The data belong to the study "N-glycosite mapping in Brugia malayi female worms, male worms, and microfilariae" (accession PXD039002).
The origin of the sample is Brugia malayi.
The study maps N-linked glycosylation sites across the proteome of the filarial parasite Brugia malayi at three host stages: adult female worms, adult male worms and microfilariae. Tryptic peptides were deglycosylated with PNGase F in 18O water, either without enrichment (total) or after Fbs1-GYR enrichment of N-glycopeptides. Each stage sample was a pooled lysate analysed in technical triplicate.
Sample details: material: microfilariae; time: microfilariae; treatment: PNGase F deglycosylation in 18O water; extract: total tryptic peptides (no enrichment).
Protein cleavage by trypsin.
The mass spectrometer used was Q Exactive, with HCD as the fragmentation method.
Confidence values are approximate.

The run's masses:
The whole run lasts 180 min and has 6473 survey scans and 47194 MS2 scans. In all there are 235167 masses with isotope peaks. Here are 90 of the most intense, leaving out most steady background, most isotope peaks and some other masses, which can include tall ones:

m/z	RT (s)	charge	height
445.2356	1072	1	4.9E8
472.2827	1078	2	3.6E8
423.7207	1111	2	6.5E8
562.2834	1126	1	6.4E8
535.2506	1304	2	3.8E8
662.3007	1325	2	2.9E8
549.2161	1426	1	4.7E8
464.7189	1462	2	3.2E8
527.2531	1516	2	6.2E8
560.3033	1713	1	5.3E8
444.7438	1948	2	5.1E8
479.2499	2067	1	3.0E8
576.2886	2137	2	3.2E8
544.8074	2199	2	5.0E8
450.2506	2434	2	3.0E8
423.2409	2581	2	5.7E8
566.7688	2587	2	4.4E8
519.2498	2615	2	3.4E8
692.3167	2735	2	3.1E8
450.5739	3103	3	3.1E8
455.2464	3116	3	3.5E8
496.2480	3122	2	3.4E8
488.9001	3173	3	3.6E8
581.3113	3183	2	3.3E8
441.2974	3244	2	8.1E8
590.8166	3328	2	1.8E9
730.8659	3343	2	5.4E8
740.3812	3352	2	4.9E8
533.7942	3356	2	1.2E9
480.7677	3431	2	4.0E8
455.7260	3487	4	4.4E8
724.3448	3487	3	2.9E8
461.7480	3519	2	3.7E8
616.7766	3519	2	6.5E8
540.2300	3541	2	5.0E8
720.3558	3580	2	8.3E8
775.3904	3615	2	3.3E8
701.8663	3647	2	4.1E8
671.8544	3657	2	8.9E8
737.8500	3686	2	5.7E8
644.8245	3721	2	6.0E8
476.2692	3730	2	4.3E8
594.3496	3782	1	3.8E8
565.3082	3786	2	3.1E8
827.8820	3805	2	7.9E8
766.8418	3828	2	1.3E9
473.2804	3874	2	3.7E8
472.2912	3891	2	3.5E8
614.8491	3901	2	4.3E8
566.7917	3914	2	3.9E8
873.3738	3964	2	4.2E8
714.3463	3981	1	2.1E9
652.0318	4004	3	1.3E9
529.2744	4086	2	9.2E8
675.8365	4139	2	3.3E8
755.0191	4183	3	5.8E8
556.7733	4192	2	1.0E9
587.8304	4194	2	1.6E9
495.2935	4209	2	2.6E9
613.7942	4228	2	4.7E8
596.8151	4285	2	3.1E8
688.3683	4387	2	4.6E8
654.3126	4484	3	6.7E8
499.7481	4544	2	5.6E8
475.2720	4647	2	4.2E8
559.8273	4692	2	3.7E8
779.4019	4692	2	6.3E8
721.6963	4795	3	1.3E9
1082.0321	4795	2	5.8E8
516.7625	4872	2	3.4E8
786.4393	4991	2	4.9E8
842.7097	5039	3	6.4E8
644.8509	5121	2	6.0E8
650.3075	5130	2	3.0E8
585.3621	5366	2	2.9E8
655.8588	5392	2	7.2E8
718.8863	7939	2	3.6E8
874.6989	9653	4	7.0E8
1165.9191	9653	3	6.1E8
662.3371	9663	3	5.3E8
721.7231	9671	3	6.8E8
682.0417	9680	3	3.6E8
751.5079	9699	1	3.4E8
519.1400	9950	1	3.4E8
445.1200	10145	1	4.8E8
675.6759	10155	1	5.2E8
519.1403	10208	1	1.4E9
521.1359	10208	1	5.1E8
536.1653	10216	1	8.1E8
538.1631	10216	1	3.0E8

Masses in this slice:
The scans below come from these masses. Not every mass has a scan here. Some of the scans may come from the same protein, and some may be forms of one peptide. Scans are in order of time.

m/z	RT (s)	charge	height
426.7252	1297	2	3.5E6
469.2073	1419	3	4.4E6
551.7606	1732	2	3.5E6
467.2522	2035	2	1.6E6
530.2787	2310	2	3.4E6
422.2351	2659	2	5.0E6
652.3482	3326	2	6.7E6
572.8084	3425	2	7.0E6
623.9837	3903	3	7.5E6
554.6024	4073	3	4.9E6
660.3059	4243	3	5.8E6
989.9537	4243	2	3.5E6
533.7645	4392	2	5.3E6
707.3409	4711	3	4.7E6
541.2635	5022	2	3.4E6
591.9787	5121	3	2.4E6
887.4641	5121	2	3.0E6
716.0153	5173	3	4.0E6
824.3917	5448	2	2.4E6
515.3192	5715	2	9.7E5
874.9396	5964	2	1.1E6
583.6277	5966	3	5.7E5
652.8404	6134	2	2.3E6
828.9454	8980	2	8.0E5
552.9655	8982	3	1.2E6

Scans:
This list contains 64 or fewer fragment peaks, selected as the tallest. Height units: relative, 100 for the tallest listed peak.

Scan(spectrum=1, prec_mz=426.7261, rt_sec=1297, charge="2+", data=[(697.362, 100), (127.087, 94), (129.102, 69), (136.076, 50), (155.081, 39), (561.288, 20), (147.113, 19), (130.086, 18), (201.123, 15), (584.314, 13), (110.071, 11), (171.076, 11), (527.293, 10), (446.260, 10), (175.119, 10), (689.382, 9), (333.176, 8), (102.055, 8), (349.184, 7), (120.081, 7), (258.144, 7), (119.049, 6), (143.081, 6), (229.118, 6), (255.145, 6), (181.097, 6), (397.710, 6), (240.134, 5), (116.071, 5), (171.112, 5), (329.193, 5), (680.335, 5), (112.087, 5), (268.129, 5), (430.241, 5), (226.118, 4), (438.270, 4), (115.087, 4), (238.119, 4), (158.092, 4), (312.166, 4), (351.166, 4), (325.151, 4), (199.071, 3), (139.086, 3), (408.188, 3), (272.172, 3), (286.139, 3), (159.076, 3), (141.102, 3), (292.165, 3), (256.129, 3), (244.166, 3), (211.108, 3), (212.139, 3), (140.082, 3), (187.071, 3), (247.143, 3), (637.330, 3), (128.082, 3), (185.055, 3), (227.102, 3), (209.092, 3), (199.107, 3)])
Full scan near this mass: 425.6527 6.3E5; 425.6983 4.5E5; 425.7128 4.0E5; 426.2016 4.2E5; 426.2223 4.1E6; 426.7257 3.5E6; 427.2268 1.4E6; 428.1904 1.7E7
Matched peaks:
147.113  y1
244.166  y2
438.270  y4
229.118  b2
286.139  b3
129.102  y1-H2O
130.086  y1-NH3
211.108  b2-H2O
268.129  b3-H2O
201.123  a2
258.144  a3
102.055  immonium E
Potential peptides:
1. VEGEPPPK: strong
From: non-specific serine/threonine protein kinase (bma-unc-22, A0A0K0JSP5)

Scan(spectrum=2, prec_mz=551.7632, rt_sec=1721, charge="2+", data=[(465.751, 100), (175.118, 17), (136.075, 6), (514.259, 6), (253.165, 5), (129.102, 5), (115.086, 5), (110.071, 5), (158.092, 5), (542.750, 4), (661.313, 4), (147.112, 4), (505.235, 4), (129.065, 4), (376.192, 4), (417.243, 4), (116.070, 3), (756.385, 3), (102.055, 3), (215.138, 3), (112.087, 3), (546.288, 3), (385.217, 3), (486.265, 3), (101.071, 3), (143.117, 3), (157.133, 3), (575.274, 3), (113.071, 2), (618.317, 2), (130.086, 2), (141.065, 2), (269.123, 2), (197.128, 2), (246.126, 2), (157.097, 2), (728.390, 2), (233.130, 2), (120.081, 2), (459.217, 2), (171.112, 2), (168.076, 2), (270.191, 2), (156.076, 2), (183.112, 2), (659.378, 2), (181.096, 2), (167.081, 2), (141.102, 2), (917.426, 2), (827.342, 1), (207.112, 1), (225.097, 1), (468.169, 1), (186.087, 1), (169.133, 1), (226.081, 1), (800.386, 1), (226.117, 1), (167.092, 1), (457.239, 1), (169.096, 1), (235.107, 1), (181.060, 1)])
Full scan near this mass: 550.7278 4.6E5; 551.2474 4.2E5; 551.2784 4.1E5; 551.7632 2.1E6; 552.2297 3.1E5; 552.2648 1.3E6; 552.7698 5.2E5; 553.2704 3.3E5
Matched peaks:
175.118  y1
376.192  y4
505.235  y5
618.317  y6
917.426  y9
459.217  y9^2+
186.087  b2
168.076  b2-H2O
468.169  b5-NH3
101.071  a1
158.092  a2
542.750  precursor-H2O^2+
102.055  immonium E
112.087  immonium R-NH3
Potential peptides:
1. QGPSDIESGGR: strong
From: Bm3385 (Bm3385, A0A4E9FRZ2)

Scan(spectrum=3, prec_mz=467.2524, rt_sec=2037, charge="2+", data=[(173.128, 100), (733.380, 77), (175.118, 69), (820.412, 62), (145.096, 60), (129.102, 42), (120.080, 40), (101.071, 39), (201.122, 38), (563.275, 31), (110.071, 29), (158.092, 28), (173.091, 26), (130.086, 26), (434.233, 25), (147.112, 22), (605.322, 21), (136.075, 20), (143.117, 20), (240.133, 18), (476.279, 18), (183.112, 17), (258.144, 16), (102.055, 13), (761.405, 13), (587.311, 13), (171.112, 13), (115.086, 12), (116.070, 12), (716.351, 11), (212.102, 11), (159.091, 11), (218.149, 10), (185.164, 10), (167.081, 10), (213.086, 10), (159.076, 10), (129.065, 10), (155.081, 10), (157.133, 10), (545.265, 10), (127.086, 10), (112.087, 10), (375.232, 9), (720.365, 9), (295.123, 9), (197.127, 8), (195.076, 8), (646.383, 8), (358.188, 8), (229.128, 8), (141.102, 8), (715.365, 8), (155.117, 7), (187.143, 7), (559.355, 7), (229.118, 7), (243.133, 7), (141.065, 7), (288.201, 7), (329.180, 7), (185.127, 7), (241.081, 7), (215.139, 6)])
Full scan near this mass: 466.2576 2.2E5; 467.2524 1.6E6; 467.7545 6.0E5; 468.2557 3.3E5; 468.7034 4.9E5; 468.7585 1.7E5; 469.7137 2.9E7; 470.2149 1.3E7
Matched peaks:
175.118  y1
434.233  y4
563.275  y5
733.380  y7
820.412  y8
201.122  b2
258.144  b3
158.092  y1-NH3
229.128  y2-NH3
545.265  y5-H2O
715.365  y7-H2O
716.351  y7-NH3
358.188  y7-H2O^2+
183.112  b2-H2O
240.133  b3-H2O
173.128  a2
141.065  internal SA-H2O
143.117  internal GL-CO
159.076  internal SA
171.112  internal GL
215.139  internal LE-CO
243.133  internal LE
102.055  immonium E
112.087  immonium R-NH3
Potential peptides:
1. ISGLETSAR: very strong
From: non-specific serine/threonine protein kinase (bma-unc-22, A0A0K0JSP5)

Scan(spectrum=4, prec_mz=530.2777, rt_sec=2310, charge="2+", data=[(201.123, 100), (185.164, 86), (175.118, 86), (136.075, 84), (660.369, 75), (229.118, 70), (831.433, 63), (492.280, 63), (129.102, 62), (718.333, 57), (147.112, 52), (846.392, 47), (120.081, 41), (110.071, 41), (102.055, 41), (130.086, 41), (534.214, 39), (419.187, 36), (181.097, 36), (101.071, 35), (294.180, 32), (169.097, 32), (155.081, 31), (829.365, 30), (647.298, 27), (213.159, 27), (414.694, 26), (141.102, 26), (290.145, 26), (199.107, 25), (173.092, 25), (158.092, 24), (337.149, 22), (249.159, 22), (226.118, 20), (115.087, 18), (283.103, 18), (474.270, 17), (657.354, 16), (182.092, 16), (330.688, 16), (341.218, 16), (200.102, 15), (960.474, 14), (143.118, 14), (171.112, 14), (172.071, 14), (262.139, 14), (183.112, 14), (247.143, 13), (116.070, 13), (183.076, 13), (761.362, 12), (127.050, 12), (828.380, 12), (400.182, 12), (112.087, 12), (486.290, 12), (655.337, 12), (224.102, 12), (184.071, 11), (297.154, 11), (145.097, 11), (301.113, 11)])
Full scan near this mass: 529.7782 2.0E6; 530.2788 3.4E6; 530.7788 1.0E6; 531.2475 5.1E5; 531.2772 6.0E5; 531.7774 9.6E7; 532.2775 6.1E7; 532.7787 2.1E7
Matched peaks:
147.112  y1
294.180  y2
492.280  y4
660.369  y6
330.688  y6^2+
831.433  y8
960.474  y9
229.118  b2
400.182  b4
129.102  y1-H2O
130.086  y1-NH3
474.270  y4-H2O
201.123  a2
283.103  internal EGN-H2O
301.113  internal EGN
102.055  immonium E
120.081  immonium F
Potential peptides:
1. VEGNPAPTFK: very strong
From: non-specific serine/threonine protein kinase (bma-unc-22, A0A0K0JSP5)

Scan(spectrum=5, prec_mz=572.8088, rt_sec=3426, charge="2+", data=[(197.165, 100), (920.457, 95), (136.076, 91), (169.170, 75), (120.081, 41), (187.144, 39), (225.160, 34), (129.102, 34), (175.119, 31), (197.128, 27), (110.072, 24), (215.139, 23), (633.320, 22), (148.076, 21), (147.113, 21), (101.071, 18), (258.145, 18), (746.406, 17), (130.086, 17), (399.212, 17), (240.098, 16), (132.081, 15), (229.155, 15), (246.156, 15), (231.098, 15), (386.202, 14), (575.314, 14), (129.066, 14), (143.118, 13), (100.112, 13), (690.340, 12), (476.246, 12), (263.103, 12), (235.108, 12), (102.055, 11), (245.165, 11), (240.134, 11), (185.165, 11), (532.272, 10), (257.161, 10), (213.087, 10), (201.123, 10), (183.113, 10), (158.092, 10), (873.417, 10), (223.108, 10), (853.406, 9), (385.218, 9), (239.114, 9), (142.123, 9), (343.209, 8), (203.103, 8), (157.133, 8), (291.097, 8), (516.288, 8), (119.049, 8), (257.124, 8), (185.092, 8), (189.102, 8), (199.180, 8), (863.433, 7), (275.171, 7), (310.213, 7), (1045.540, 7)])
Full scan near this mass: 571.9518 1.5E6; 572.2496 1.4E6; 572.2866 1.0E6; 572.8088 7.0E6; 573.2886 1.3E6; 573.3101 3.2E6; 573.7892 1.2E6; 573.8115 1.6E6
Matched peaks: none
Potential peptides: no reliable match

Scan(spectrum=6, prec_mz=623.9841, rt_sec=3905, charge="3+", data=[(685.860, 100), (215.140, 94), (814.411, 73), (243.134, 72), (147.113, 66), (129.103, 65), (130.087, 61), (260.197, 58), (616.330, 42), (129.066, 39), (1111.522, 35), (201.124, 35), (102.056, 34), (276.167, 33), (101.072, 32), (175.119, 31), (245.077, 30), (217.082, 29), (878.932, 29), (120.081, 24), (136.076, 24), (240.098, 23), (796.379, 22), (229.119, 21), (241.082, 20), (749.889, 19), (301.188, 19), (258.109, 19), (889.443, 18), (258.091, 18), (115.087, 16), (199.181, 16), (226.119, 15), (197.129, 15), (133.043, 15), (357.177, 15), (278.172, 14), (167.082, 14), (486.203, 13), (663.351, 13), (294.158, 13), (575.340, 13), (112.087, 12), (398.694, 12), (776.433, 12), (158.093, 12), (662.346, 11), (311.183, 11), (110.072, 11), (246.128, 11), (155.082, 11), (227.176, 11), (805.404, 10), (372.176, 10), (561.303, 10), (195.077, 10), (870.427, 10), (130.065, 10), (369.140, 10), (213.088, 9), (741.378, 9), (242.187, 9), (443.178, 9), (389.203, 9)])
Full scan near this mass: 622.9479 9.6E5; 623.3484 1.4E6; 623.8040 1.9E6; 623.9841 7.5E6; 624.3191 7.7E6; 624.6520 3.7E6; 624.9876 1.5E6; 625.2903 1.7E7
Matched peaks:
147.113  y1
260.197  y2
575.340  y5
685.860  y12^2+
749.889  y13^2+
814.411  y14^2+
878.932  y15^2+
243.134  b2
372.176  b3
129.103  y1-H2O
130.087  y1-NH3
242.187  y2-H2O
741.378  y13-NH3^2+
805.404  y14-H2O^2+
870.427  y15-NH3^2+
215.140  a2
155.082  internal PG
201.124  internal LS
226.119  internal QP
229.119  internal LD
240.098  internal EQ-H2O
258.091  internal PC[+57.0215]
258.109  internal EQ
311.183  internal PGR
486.203  internal PC[+57.0215]LD
101.072  immonium Q
102.056  immonium E
112.087  immonium R-NH3
133.043  immonium C(cam)
Potential peptides:
1. IEEQPGRPC[+57.0215]LDLSDIK: strong
From: non-specific serine/threonine protein kinase (bma-unc-22, A0A0K0JSP5)

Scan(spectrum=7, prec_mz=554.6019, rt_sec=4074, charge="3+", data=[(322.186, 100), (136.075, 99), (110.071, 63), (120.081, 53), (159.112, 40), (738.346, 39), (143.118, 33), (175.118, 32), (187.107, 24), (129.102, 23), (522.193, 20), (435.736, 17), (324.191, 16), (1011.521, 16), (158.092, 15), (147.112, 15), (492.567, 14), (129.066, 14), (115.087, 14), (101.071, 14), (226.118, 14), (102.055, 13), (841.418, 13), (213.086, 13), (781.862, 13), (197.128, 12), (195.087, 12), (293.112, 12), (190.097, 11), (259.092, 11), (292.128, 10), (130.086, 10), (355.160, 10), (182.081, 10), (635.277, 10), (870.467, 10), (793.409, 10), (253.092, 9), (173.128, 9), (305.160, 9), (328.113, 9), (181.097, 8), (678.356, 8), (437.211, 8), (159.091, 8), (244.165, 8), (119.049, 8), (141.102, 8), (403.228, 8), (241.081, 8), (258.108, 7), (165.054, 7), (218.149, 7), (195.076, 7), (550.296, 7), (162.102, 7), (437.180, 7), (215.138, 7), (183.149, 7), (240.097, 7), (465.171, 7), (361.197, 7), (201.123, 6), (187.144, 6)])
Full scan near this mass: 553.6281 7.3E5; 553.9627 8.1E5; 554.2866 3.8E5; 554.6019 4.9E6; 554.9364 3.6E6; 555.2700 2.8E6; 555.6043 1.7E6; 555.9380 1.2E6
Matched peaks:
175.118  y1
322.186  y2
437.211  y3
550.296  y4
678.356  y5
841.418  y6
1011.521  y8
738.346  y12^2+
492.567  y12^3+
781.862  y13^2+
187.107  b2
158.092  y1-NH3
305.160  y2-NH3
159.112  a2
195.087  internal HG
213.086  internal PD
253.092  internal DH
292.128  internal YQ
328.113  internal PDD
465.171  internal PDDH
522.193  internal PDDHG
635.277  internal PDDHGI
101.071  immonium Q
110.071  immonium H
120.081  immonium F
136.075  immonium Y
Potential peptides:
1. VSPDDHGIYQIDFR: very strong
From: non-specific serine/threonine protein kinase (bma-unc-22, A0A0K0JSP5)

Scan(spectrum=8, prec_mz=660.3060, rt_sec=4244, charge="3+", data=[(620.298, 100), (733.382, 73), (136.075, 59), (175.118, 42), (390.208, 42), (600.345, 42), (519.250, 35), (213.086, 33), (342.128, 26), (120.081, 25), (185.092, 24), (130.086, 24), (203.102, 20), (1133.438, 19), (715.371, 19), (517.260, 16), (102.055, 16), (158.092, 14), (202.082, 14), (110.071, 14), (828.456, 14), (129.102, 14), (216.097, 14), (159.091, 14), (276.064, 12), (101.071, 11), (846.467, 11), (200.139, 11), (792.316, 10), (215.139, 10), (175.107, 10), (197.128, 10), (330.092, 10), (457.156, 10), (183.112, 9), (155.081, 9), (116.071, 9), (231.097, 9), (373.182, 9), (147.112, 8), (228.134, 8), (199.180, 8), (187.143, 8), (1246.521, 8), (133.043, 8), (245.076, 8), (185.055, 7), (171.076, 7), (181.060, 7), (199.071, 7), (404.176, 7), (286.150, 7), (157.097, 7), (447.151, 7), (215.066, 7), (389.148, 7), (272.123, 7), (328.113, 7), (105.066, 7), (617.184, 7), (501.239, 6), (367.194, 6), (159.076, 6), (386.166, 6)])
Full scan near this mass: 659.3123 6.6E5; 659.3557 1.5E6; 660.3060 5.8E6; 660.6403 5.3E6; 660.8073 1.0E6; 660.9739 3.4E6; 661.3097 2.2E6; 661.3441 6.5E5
Matched peaks:
175.118  y1
390.208  y3
519.250  y4
620.298  y5
733.382  y6
367.194  y6^2+
846.467  y7
203.102  b2
404.176  b4
517.260  b5
792.316  b7
1133.438  b10
1246.521  b11
158.092  y1-NH3
286.150  y2-NH3
373.182  y3-NH3
501.239  y4-H2O
715.371  y6-H2O
828.456  y7-H2O
185.092  b2-H2O
272.123  b3-H2O
386.166  b4-H2O
175.107  a2
187.143  internal LT-CO
197.128  internal LT-H2O
200.139  internal NI-CO
202.082  internal SN
213.086  internal DP
215.139  internal LT
216.097  internal SQ
228.134  internal NI
231.097  internal TE
245.076  internal DE
276.064  internal C[+57.0215]D
328.113  internal DPD
342.128  internal PDE
389.148  internal IC[+57.0215]D
457.156  internal DPDE
101.071  immonium Q
102.055  immonium E
133.043  immonium C(cam)
Potential peptides:
1. TTSNIC[+57.0215]DPDEILTESQR: very strong
From: Bm3385 (Bm3385, A0A4E9FRZ2)

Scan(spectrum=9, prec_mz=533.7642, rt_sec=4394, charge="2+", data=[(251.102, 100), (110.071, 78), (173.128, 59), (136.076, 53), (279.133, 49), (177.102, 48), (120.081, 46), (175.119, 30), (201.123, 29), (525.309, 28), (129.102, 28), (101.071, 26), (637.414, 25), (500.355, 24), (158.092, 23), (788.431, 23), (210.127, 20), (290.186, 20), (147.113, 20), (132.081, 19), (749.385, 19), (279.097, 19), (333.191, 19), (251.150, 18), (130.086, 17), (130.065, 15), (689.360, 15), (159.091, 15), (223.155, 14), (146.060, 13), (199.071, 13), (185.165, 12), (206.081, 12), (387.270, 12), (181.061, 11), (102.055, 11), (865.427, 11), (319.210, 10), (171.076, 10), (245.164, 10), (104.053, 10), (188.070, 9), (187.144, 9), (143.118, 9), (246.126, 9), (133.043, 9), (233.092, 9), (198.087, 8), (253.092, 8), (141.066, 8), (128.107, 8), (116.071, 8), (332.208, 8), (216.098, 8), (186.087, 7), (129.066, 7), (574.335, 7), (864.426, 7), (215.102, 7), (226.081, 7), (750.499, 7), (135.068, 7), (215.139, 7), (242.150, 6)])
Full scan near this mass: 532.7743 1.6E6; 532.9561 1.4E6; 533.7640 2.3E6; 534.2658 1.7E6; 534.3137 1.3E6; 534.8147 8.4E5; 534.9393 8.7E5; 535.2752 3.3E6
Matched peaks:
147.113  y1
333.191  y2
574.335  y4
689.360  y5
788.431  y6
279.097  b2
129.102  y1-H2O
130.086  y1-NH3
251.102  a2
101.071  immonium Q
136.076  immonium Y
159.091  immonium W
Potential peptides:
1. DYVDLQWK: very strong
From: non-specific serine/threonine protein kinase (bma-unc-22, A0A0K0JSP5)

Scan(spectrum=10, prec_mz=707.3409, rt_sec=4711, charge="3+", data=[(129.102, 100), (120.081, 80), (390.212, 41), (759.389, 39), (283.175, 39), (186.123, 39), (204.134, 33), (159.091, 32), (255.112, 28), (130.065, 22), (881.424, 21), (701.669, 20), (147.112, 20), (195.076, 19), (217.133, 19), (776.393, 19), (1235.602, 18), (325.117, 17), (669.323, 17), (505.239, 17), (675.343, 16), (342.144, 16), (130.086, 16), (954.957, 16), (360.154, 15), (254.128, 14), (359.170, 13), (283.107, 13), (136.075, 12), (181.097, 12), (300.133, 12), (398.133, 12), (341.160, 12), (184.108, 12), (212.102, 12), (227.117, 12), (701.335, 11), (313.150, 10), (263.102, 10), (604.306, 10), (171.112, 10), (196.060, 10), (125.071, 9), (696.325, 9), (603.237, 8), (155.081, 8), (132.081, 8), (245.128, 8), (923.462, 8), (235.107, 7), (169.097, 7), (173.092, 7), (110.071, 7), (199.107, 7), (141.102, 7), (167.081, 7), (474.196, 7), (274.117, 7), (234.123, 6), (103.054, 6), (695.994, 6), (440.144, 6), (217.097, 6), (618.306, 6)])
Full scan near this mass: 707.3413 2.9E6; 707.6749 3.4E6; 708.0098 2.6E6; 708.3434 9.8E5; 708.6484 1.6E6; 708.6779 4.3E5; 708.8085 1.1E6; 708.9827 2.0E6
Matched peaks:
147.112  y1
204.134  y2
390.212  y3
505.239  y4
604.306  y5
675.343  y6
776.393  y7
923.462  y8
1235.602  y11
618.306  y11^2+
759.389  y14^2+
881.424  y16^2+
954.957  y17^2+
669.323  y18^3+
212.102  b2
359.170  b3
474.196  b4
603.237  b5
129.102  y1-H2O
130.086  y1-NH3
186.123  y2-H2O
195.076  b2-NH3
341.160  b3-H2O
342.144  b3-NH3
184.108  a2
701.335  precursor-H2O^3+
701.669  precursor-NH3^3+
155.081  internal PG
171.112  internal AV
173.092  internal TA
181.097  internal PT-H2O
199.107  internal PT
217.133  internal PF-CO
235.107  internal FD-CO
245.128  internal PF
263.102  internal FD
283.175  internal PGK
313.150  internal PTN
360.154  internal PFD
120.081  immonium F
159.091  immonium W
Potential peptides:
1. NPFDEPGKPTNFTAVDWGK: very strong
From: non-specific serine/threonine protein kinase (bma-unc-22, A0A0K0JSP5)

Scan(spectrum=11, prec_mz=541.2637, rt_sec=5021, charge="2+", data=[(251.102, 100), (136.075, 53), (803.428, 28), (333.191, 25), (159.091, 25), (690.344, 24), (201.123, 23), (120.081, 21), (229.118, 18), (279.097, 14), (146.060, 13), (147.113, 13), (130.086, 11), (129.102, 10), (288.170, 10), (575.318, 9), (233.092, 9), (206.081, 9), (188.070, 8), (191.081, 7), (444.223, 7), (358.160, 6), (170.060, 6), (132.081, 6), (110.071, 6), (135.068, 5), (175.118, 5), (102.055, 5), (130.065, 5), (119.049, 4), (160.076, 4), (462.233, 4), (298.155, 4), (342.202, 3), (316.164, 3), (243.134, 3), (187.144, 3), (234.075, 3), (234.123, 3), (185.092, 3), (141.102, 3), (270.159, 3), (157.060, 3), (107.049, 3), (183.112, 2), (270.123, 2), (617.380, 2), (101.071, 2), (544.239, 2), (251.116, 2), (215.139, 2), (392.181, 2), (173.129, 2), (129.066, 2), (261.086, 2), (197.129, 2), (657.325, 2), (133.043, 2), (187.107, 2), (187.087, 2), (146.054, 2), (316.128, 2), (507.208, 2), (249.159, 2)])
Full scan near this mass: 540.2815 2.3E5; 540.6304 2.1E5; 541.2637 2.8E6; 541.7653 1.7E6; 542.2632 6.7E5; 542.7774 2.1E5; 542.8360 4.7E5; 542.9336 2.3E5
Matched peaks:
147.113  y1
333.191  y2
462.233  y3
575.318  y4
690.344  y5
803.428  y6
279.097  b2
392.181  b3
507.208  b4
129.102  y1-H2O
130.086  y1-NH3
316.164  y2-NH3
444.223  y3-H2O
261.086  b2-H2O
251.102  a2
201.123  internal ID-CO
215.139  internal LE-CO
229.118  internal ID
243.134  internal LE
316.128  internal EW
342.202  internal IDL
358.160  internal DLE
544.239  internal DLEW
102.055  immonium E
136.075  immonium Y
159.091  immonium W
Potential peptides:
1. DYIDLEWK: very strong
From: non-specific serine/threonine protein kinase (bma-unc-22, A0A0K0JSP5)

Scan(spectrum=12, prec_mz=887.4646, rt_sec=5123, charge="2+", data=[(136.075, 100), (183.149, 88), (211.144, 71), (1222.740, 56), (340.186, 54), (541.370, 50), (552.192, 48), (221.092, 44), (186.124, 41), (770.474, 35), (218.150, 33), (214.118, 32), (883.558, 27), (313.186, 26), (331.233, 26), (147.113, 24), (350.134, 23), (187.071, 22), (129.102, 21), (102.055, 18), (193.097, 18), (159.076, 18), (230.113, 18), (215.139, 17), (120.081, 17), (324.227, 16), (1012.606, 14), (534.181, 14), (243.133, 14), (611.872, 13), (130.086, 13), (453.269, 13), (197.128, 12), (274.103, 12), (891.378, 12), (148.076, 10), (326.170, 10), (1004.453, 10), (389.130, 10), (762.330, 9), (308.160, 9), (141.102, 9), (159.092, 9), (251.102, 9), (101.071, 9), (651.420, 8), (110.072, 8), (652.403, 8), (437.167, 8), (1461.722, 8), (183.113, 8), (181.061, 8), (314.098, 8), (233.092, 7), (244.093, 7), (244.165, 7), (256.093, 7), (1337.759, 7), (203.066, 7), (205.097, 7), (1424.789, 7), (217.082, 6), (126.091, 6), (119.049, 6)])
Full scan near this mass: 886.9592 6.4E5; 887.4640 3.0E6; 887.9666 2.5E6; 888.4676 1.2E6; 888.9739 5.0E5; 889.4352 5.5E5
Matched peaks:
147.113  y1
218.150  y2
331.233  y3
541.370  y5
770.474  y7
883.558  y8
1012.606  y9
1222.740  y11
611.872  y11^2+
1337.759  y12
1424.789  y13
221.092  b2
350.134  b3
437.167  b4
552.192  b5
762.330  b7
891.378  b8
1004.453  b9
129.102  y1-H2O
130.086  y1-NH3
652.403  y6-NH3
534.181  b5-H2O
193.097  a2
159.076  internal GE-CO
183.149  internal PL-CO
187.071  internal GE
197.128  internal IT-H2O
203.066  internal SD
211.144  internal PL
215.139  internal IT
217.082  internal ES
230.113  internal TQ
243.133  internal LE
256.093  internal GES-H2O
274.103  internal GES
324.227  internal PII
326.170  internal DPL
340.186  internal PLE
389.130  internal GESD
453.269  internal PLEI
101.071  immonium Q
102.055  immonium E
136.075  immonium Y
Potential peptides:
1. YGESDPLEITQPIIAK: very strong
From: non-specific serine/threonine protein kinase (bma-unc-22, A0A0K0JSP5)

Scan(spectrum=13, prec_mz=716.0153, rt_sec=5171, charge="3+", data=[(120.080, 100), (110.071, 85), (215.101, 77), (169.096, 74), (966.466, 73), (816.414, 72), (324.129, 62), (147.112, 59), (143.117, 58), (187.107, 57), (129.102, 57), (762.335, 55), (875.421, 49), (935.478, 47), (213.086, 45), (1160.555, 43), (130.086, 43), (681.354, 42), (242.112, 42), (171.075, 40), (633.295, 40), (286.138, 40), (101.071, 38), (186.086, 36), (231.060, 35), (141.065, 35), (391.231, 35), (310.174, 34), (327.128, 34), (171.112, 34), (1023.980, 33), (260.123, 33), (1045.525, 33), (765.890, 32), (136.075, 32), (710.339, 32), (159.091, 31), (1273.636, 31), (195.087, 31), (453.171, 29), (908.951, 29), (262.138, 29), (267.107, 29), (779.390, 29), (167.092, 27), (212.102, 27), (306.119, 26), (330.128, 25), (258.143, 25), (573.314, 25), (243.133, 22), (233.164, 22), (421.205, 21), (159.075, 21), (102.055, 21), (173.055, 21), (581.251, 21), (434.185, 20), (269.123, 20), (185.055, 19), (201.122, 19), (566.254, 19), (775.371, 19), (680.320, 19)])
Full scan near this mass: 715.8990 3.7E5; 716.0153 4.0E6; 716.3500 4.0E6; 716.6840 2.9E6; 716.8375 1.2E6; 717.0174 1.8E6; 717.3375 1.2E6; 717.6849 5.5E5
Matched peaks:
147.112  y1
310.174  y2
633.295  y5
762.335  y6
875.421  y7
1045.525  y9
1160.555  y10
1273.636  y11
765.890  y14^2+
816.414  y15^2+
908.951  y17^2+
966.466  y18^2+
1023.980  y19^2+
215.101  b2
330.128  b3
129.102  y1-H2O
130.086  y1-NH3
421.205  y3-H2O
187.107  a2
710.339  precursor-NH3^3+
242.112  internal TSA-H2O
258.143  internal SAV
260.123  internal TSA
286.138  internal IDG
306.119  internal EGH-H2O
324.129  internal EGH
453.171  internal EGHE
101.071  immonium Q
102.055  immonium E
110.071  immonium H
136.075  immonium Y
Potential peptides:
1. VDDGQTSAVIDGLIEGHEYK: very strong
From: non-specific serine/threonine protein kinase (bma-unc-22, A0A0K0JSP5)

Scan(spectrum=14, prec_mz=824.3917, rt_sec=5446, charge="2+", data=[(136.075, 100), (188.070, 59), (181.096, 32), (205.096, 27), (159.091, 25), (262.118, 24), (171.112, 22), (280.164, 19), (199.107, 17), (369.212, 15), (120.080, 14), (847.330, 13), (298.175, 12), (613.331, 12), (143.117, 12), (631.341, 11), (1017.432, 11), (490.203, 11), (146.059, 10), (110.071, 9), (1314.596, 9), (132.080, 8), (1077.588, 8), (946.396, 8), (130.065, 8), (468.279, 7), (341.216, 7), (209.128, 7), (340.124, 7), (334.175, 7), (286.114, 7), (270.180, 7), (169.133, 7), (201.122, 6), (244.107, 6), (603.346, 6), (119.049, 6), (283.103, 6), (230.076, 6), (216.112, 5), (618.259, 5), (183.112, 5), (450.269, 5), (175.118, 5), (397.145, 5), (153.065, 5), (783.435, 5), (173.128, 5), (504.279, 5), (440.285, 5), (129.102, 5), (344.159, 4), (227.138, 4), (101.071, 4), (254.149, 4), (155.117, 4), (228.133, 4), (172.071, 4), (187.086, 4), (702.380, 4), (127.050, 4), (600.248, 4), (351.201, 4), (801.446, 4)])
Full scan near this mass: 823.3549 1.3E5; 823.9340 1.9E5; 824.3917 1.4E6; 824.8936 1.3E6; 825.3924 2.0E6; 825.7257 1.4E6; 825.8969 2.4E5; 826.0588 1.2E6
Matched peaks:
205.096  y1
262.118  y2
490.203  y6
618.259  y7
847.330  y9
946.396  y10
1017.432  y11
1314.596  y14
171.112  b2
334.175  b3
631.341  b6
702.380  b7
801.446  b8
187.086  y1-H2O
244.107  y2-H2O
613.331  b6-H2O
783.435  b8-H2O
143.117  a2
603.346  a6
172.071  internal GGG
173.128  internal TV-CO
181.096  internal PT-H2O
183.112  internal TV-H2O
199.107  internal PT
201.122  internal TV
230.076  internal ND
270.180  internal VAV
280.164  internal PTV-H2O
298.175  internal PTV
369.212  internal PTVA
468.279  internal PTVAV
101.071  immonium Q
136.075  immonium Y
159.091  immonium W
Potential peptides:
1. GLYPTVAVNDQGGGGGW: very strong
From: Bm3385 (Bm3385, A0A4E9FRZ2)

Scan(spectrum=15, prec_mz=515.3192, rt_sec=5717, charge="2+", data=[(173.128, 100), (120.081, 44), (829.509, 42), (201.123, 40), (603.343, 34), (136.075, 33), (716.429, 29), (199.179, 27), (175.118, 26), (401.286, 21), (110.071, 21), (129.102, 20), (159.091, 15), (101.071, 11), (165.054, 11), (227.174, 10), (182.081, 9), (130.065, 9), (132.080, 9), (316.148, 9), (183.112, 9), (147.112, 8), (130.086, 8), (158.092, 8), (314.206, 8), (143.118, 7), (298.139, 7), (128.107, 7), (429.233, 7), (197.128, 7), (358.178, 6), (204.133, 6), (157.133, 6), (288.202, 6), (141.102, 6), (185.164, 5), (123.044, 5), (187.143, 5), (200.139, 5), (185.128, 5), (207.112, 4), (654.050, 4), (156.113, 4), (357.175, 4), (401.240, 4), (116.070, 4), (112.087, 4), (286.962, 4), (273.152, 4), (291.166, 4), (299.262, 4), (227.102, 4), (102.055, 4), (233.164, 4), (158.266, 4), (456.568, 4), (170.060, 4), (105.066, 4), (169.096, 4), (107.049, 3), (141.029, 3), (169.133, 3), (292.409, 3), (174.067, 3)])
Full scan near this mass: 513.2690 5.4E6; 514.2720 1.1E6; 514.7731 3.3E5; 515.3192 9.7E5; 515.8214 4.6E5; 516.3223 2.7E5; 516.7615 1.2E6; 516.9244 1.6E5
Matched peaks:
175.118  y1
288.202  y2
401.286  y3
603.343  y5
716.429  y6
829.509  y7
201.123  b2
314.206  b3
158.092  y1-NH3
183.112  b2-H2O
173.128  a2
199.179  internal IL-CO
227.174  internal IL
298.139  internal LSD-H2O
316.148  internal LSD
429.233  internal LLSD
112.087  immonium R-NH3
Potential peptides:
1. SILLSDLLR: strong
From: BMA-PQN-35, isoform b (Bma-pqn-35, A0A0J9XVP8)

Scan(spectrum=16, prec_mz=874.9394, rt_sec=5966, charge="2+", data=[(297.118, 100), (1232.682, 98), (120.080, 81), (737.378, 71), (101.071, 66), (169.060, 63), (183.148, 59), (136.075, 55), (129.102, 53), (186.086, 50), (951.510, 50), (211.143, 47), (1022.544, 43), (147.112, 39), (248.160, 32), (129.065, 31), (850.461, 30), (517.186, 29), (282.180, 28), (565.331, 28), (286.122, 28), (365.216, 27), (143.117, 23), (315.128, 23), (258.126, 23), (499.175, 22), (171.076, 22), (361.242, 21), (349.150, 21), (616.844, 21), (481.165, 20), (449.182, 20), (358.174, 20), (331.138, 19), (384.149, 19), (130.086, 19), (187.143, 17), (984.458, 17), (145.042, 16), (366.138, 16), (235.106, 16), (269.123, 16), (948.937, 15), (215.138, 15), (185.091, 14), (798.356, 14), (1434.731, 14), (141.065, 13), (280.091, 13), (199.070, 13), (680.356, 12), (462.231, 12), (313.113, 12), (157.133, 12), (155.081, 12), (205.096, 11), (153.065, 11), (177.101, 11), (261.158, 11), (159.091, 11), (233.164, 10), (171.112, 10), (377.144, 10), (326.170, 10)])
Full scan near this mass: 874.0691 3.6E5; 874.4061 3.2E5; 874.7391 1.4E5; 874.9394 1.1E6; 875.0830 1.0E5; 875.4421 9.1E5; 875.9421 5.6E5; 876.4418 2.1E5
Matched peaks:
147.112  y1
248.160  y2
361.242  y3
565.331  y5
680.356  y6
737.378  y7
850.461  y8
951.510  y9
1022.544  y10
1232.682  y12
616.844  y12^2+
1434.731  y14
315.128  b3
517.186  b5
798.356  b8
129.102  y1-H2O
130.086  y1-NH3
169.060  b2-H2O
297.118  b3-H2O
384.149  b4-H2O
499.175  b5-H2O
143.117  internal IG-CO
171.112  internal IG
177.101  internal GF-CO
183.148  internal PL-CO
186.086  internal GQ
187.143  internal TI-CO
205.096  internal GF
211.143  internal PL
215.138  internal TI
233.164  internal FL-CO
261.158  internal FL
282.180  internal PLA
326.170  internal DPL
377.144  internal GDGF
101.071  immonium Q
120.080  immonium F
Potential peptides:
1. EGQSDPLATIGDGFLTK: very strong
From: non-specific serine/threonine protein kinase (bma-unc-22, A0A0K0JSP5)

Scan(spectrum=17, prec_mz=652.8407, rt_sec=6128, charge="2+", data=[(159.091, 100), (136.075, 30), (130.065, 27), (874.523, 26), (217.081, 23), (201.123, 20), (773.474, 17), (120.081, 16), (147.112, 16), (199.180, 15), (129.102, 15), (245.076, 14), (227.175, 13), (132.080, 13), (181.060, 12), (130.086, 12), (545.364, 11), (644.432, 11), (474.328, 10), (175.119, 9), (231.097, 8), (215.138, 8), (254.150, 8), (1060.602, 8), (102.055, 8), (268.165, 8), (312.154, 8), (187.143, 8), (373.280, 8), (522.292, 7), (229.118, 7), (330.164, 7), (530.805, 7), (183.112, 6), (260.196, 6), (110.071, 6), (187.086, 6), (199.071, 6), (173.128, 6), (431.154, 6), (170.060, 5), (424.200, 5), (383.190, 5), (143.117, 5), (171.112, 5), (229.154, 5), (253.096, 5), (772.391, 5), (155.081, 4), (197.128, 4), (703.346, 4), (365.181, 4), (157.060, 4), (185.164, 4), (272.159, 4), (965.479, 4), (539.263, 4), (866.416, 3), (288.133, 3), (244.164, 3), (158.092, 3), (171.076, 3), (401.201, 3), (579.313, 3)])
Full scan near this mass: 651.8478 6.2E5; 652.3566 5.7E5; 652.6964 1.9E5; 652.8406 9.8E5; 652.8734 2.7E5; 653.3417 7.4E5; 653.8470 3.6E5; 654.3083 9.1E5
Matched peaks:
147.112  y1
260.196  y2
373.280  y3
474.328  y4
545.364  y5
644.432  y6
773.474  y7
874.523  y8
1060.602  y9
530.805  y9^2+
245.076  b2
431.154  b3
129.102  y1-H2O
130.086  y1-NH3
522.292  y9-NH3^2+
217.081  a2
143.117  internal VA-CO
171.112  internal VA
187.143  internal TL-CO
197.128  internal TL-H2O
199.180  internal LI-CO
201.123  internal EV-CO
215.138  internal TL
227.175  internal LI
229.118  internal EV
231.097  internal TE
254.150  internal VAT-H2O
272.159  internal VAT
288.133  internal WT
312.154  internal TEV-H2O
330.164  internal TEV
401.201  internal TEVA
102.055  immonium E
159.091  immonium W
Potential peptides:
1. DEWTEVATLIK: very strong
From: non-specific serine/threonine protein kinase (bma-unc-22, A0A0K0JSP5)

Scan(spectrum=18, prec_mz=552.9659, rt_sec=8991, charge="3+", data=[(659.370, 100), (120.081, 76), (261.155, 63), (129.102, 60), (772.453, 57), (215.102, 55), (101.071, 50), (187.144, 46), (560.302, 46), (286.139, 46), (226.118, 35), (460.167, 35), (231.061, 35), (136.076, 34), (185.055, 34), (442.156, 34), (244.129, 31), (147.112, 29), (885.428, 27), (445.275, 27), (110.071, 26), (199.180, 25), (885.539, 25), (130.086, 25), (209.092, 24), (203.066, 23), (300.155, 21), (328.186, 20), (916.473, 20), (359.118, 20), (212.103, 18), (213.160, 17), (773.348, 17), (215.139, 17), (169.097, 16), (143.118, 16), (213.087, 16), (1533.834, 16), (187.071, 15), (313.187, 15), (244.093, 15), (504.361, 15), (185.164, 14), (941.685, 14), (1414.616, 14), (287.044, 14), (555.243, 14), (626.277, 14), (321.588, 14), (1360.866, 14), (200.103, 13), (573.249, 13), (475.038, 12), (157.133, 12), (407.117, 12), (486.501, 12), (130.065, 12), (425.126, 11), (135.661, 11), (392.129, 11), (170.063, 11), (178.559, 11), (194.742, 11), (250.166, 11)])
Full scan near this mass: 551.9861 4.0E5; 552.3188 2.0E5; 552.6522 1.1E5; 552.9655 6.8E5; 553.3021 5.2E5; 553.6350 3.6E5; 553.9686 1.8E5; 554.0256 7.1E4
Matched peaks:
147.112  y1
261.155  y2
445.275  y4
560.302  y5
659.370  y6
772.453  y7
885.539  y8
231.061  b2
359.118  b3
460.167  b4
573.249  b5
885.428  b8
129.102  y1-H2O
130.086  y1-NH3
244.129  y2-NH3
442.156  b4-H2O
555.243  b5-H2O
626.277  b6-H2O
203.066  a2
286.139  internal VDA
300.155  internal DAL
313.187  internal LAQ
328.186  internal IVD
101.071  immonium Q
Potential peptides:
1. DDQTLAQLIVDALNK: very strong
From: non-specific serine/threonine protein kinase (bma-unc-22, A0A0K0JSP5)

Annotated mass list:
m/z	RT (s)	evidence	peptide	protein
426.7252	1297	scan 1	VEGEPPPK	bma-unc-22
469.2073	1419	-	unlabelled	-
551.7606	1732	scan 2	QGPSDIESGGR	Bm3385 (A0A4E9FRZ2)
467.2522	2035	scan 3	ISGLETSAR	bma-unc-22
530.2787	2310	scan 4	VEGNPAPTFK	bma-unc-22
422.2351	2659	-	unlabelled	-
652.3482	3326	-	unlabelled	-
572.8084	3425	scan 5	unlabelled	-
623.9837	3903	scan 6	IEEQPGRPC[+57.0215]LDLSDIK	bma-unc-22
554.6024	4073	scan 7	VSPDDHGIYQIDFR	bma-unc-22
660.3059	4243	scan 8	TTSNIC[+57.0215]DPDEILTESQR	Bm3385 (A0A4E9FRZ2)
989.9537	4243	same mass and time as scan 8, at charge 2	TTSNIC[+57.0215]DPDEILTESQR	Bm3385 (A0A4E9FRZ2)
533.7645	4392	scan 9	DYVDLQWK	bma-unc-22
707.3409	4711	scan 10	NPFDEPGKPTNFTAVDWGK	bma-unc-22
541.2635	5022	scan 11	DYIDLEWK	bma-unc-22
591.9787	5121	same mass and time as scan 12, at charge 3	YGESDPLEITQPIIAK	bma-unc-22
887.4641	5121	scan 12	YGESDPLEITQPIIAK	bma-unc-22
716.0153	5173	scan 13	VDDGQTSAVIDGLIEGHEYK	bma-unc-22
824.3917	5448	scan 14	GLYPTVAVNDQGGGGGW	Bm3385 (A0A4E9FRZ2)
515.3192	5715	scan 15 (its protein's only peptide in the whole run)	SILLSDLLR	Bma-pqn-35 (rests on one peptide)
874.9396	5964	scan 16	EGQSDPLATIGDGFLTK	bma-unc-22
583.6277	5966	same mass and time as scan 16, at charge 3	EGQSDPLATIGDGFLTK	bma-unc-22
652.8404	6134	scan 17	DEWTEVATLIK	bma-unc-22
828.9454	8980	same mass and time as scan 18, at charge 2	DDQTLAQLIVDALNK	bma-unc-22
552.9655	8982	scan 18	DDQTLAQLIVDALNK	bma-unc-22

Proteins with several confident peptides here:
- Scans 1, 3, 4, 6, 7, 9, 10, 11, 12, 13, 16, 17 and 18: 13 peptides of non-specific serine/threonine protein kinase (bma-unc-22, A0A0K0JSP5). These scans cover residues 604-613, 987-1001, 2161-2177, 2197-2204, 2233-2241, 2722-2741, 3045-3060, 3190-3197, 3355-3381, 4436-4451, 5371-5381 and 6670-6683 of its 6796 residues.
- Scans 2, 8 and 14: 3 peptides of Bm3385 (Bm3385, A0A4E9FRZ2). These scans cover residues 46-62, 278-288 and 371-387 of its 387 residues.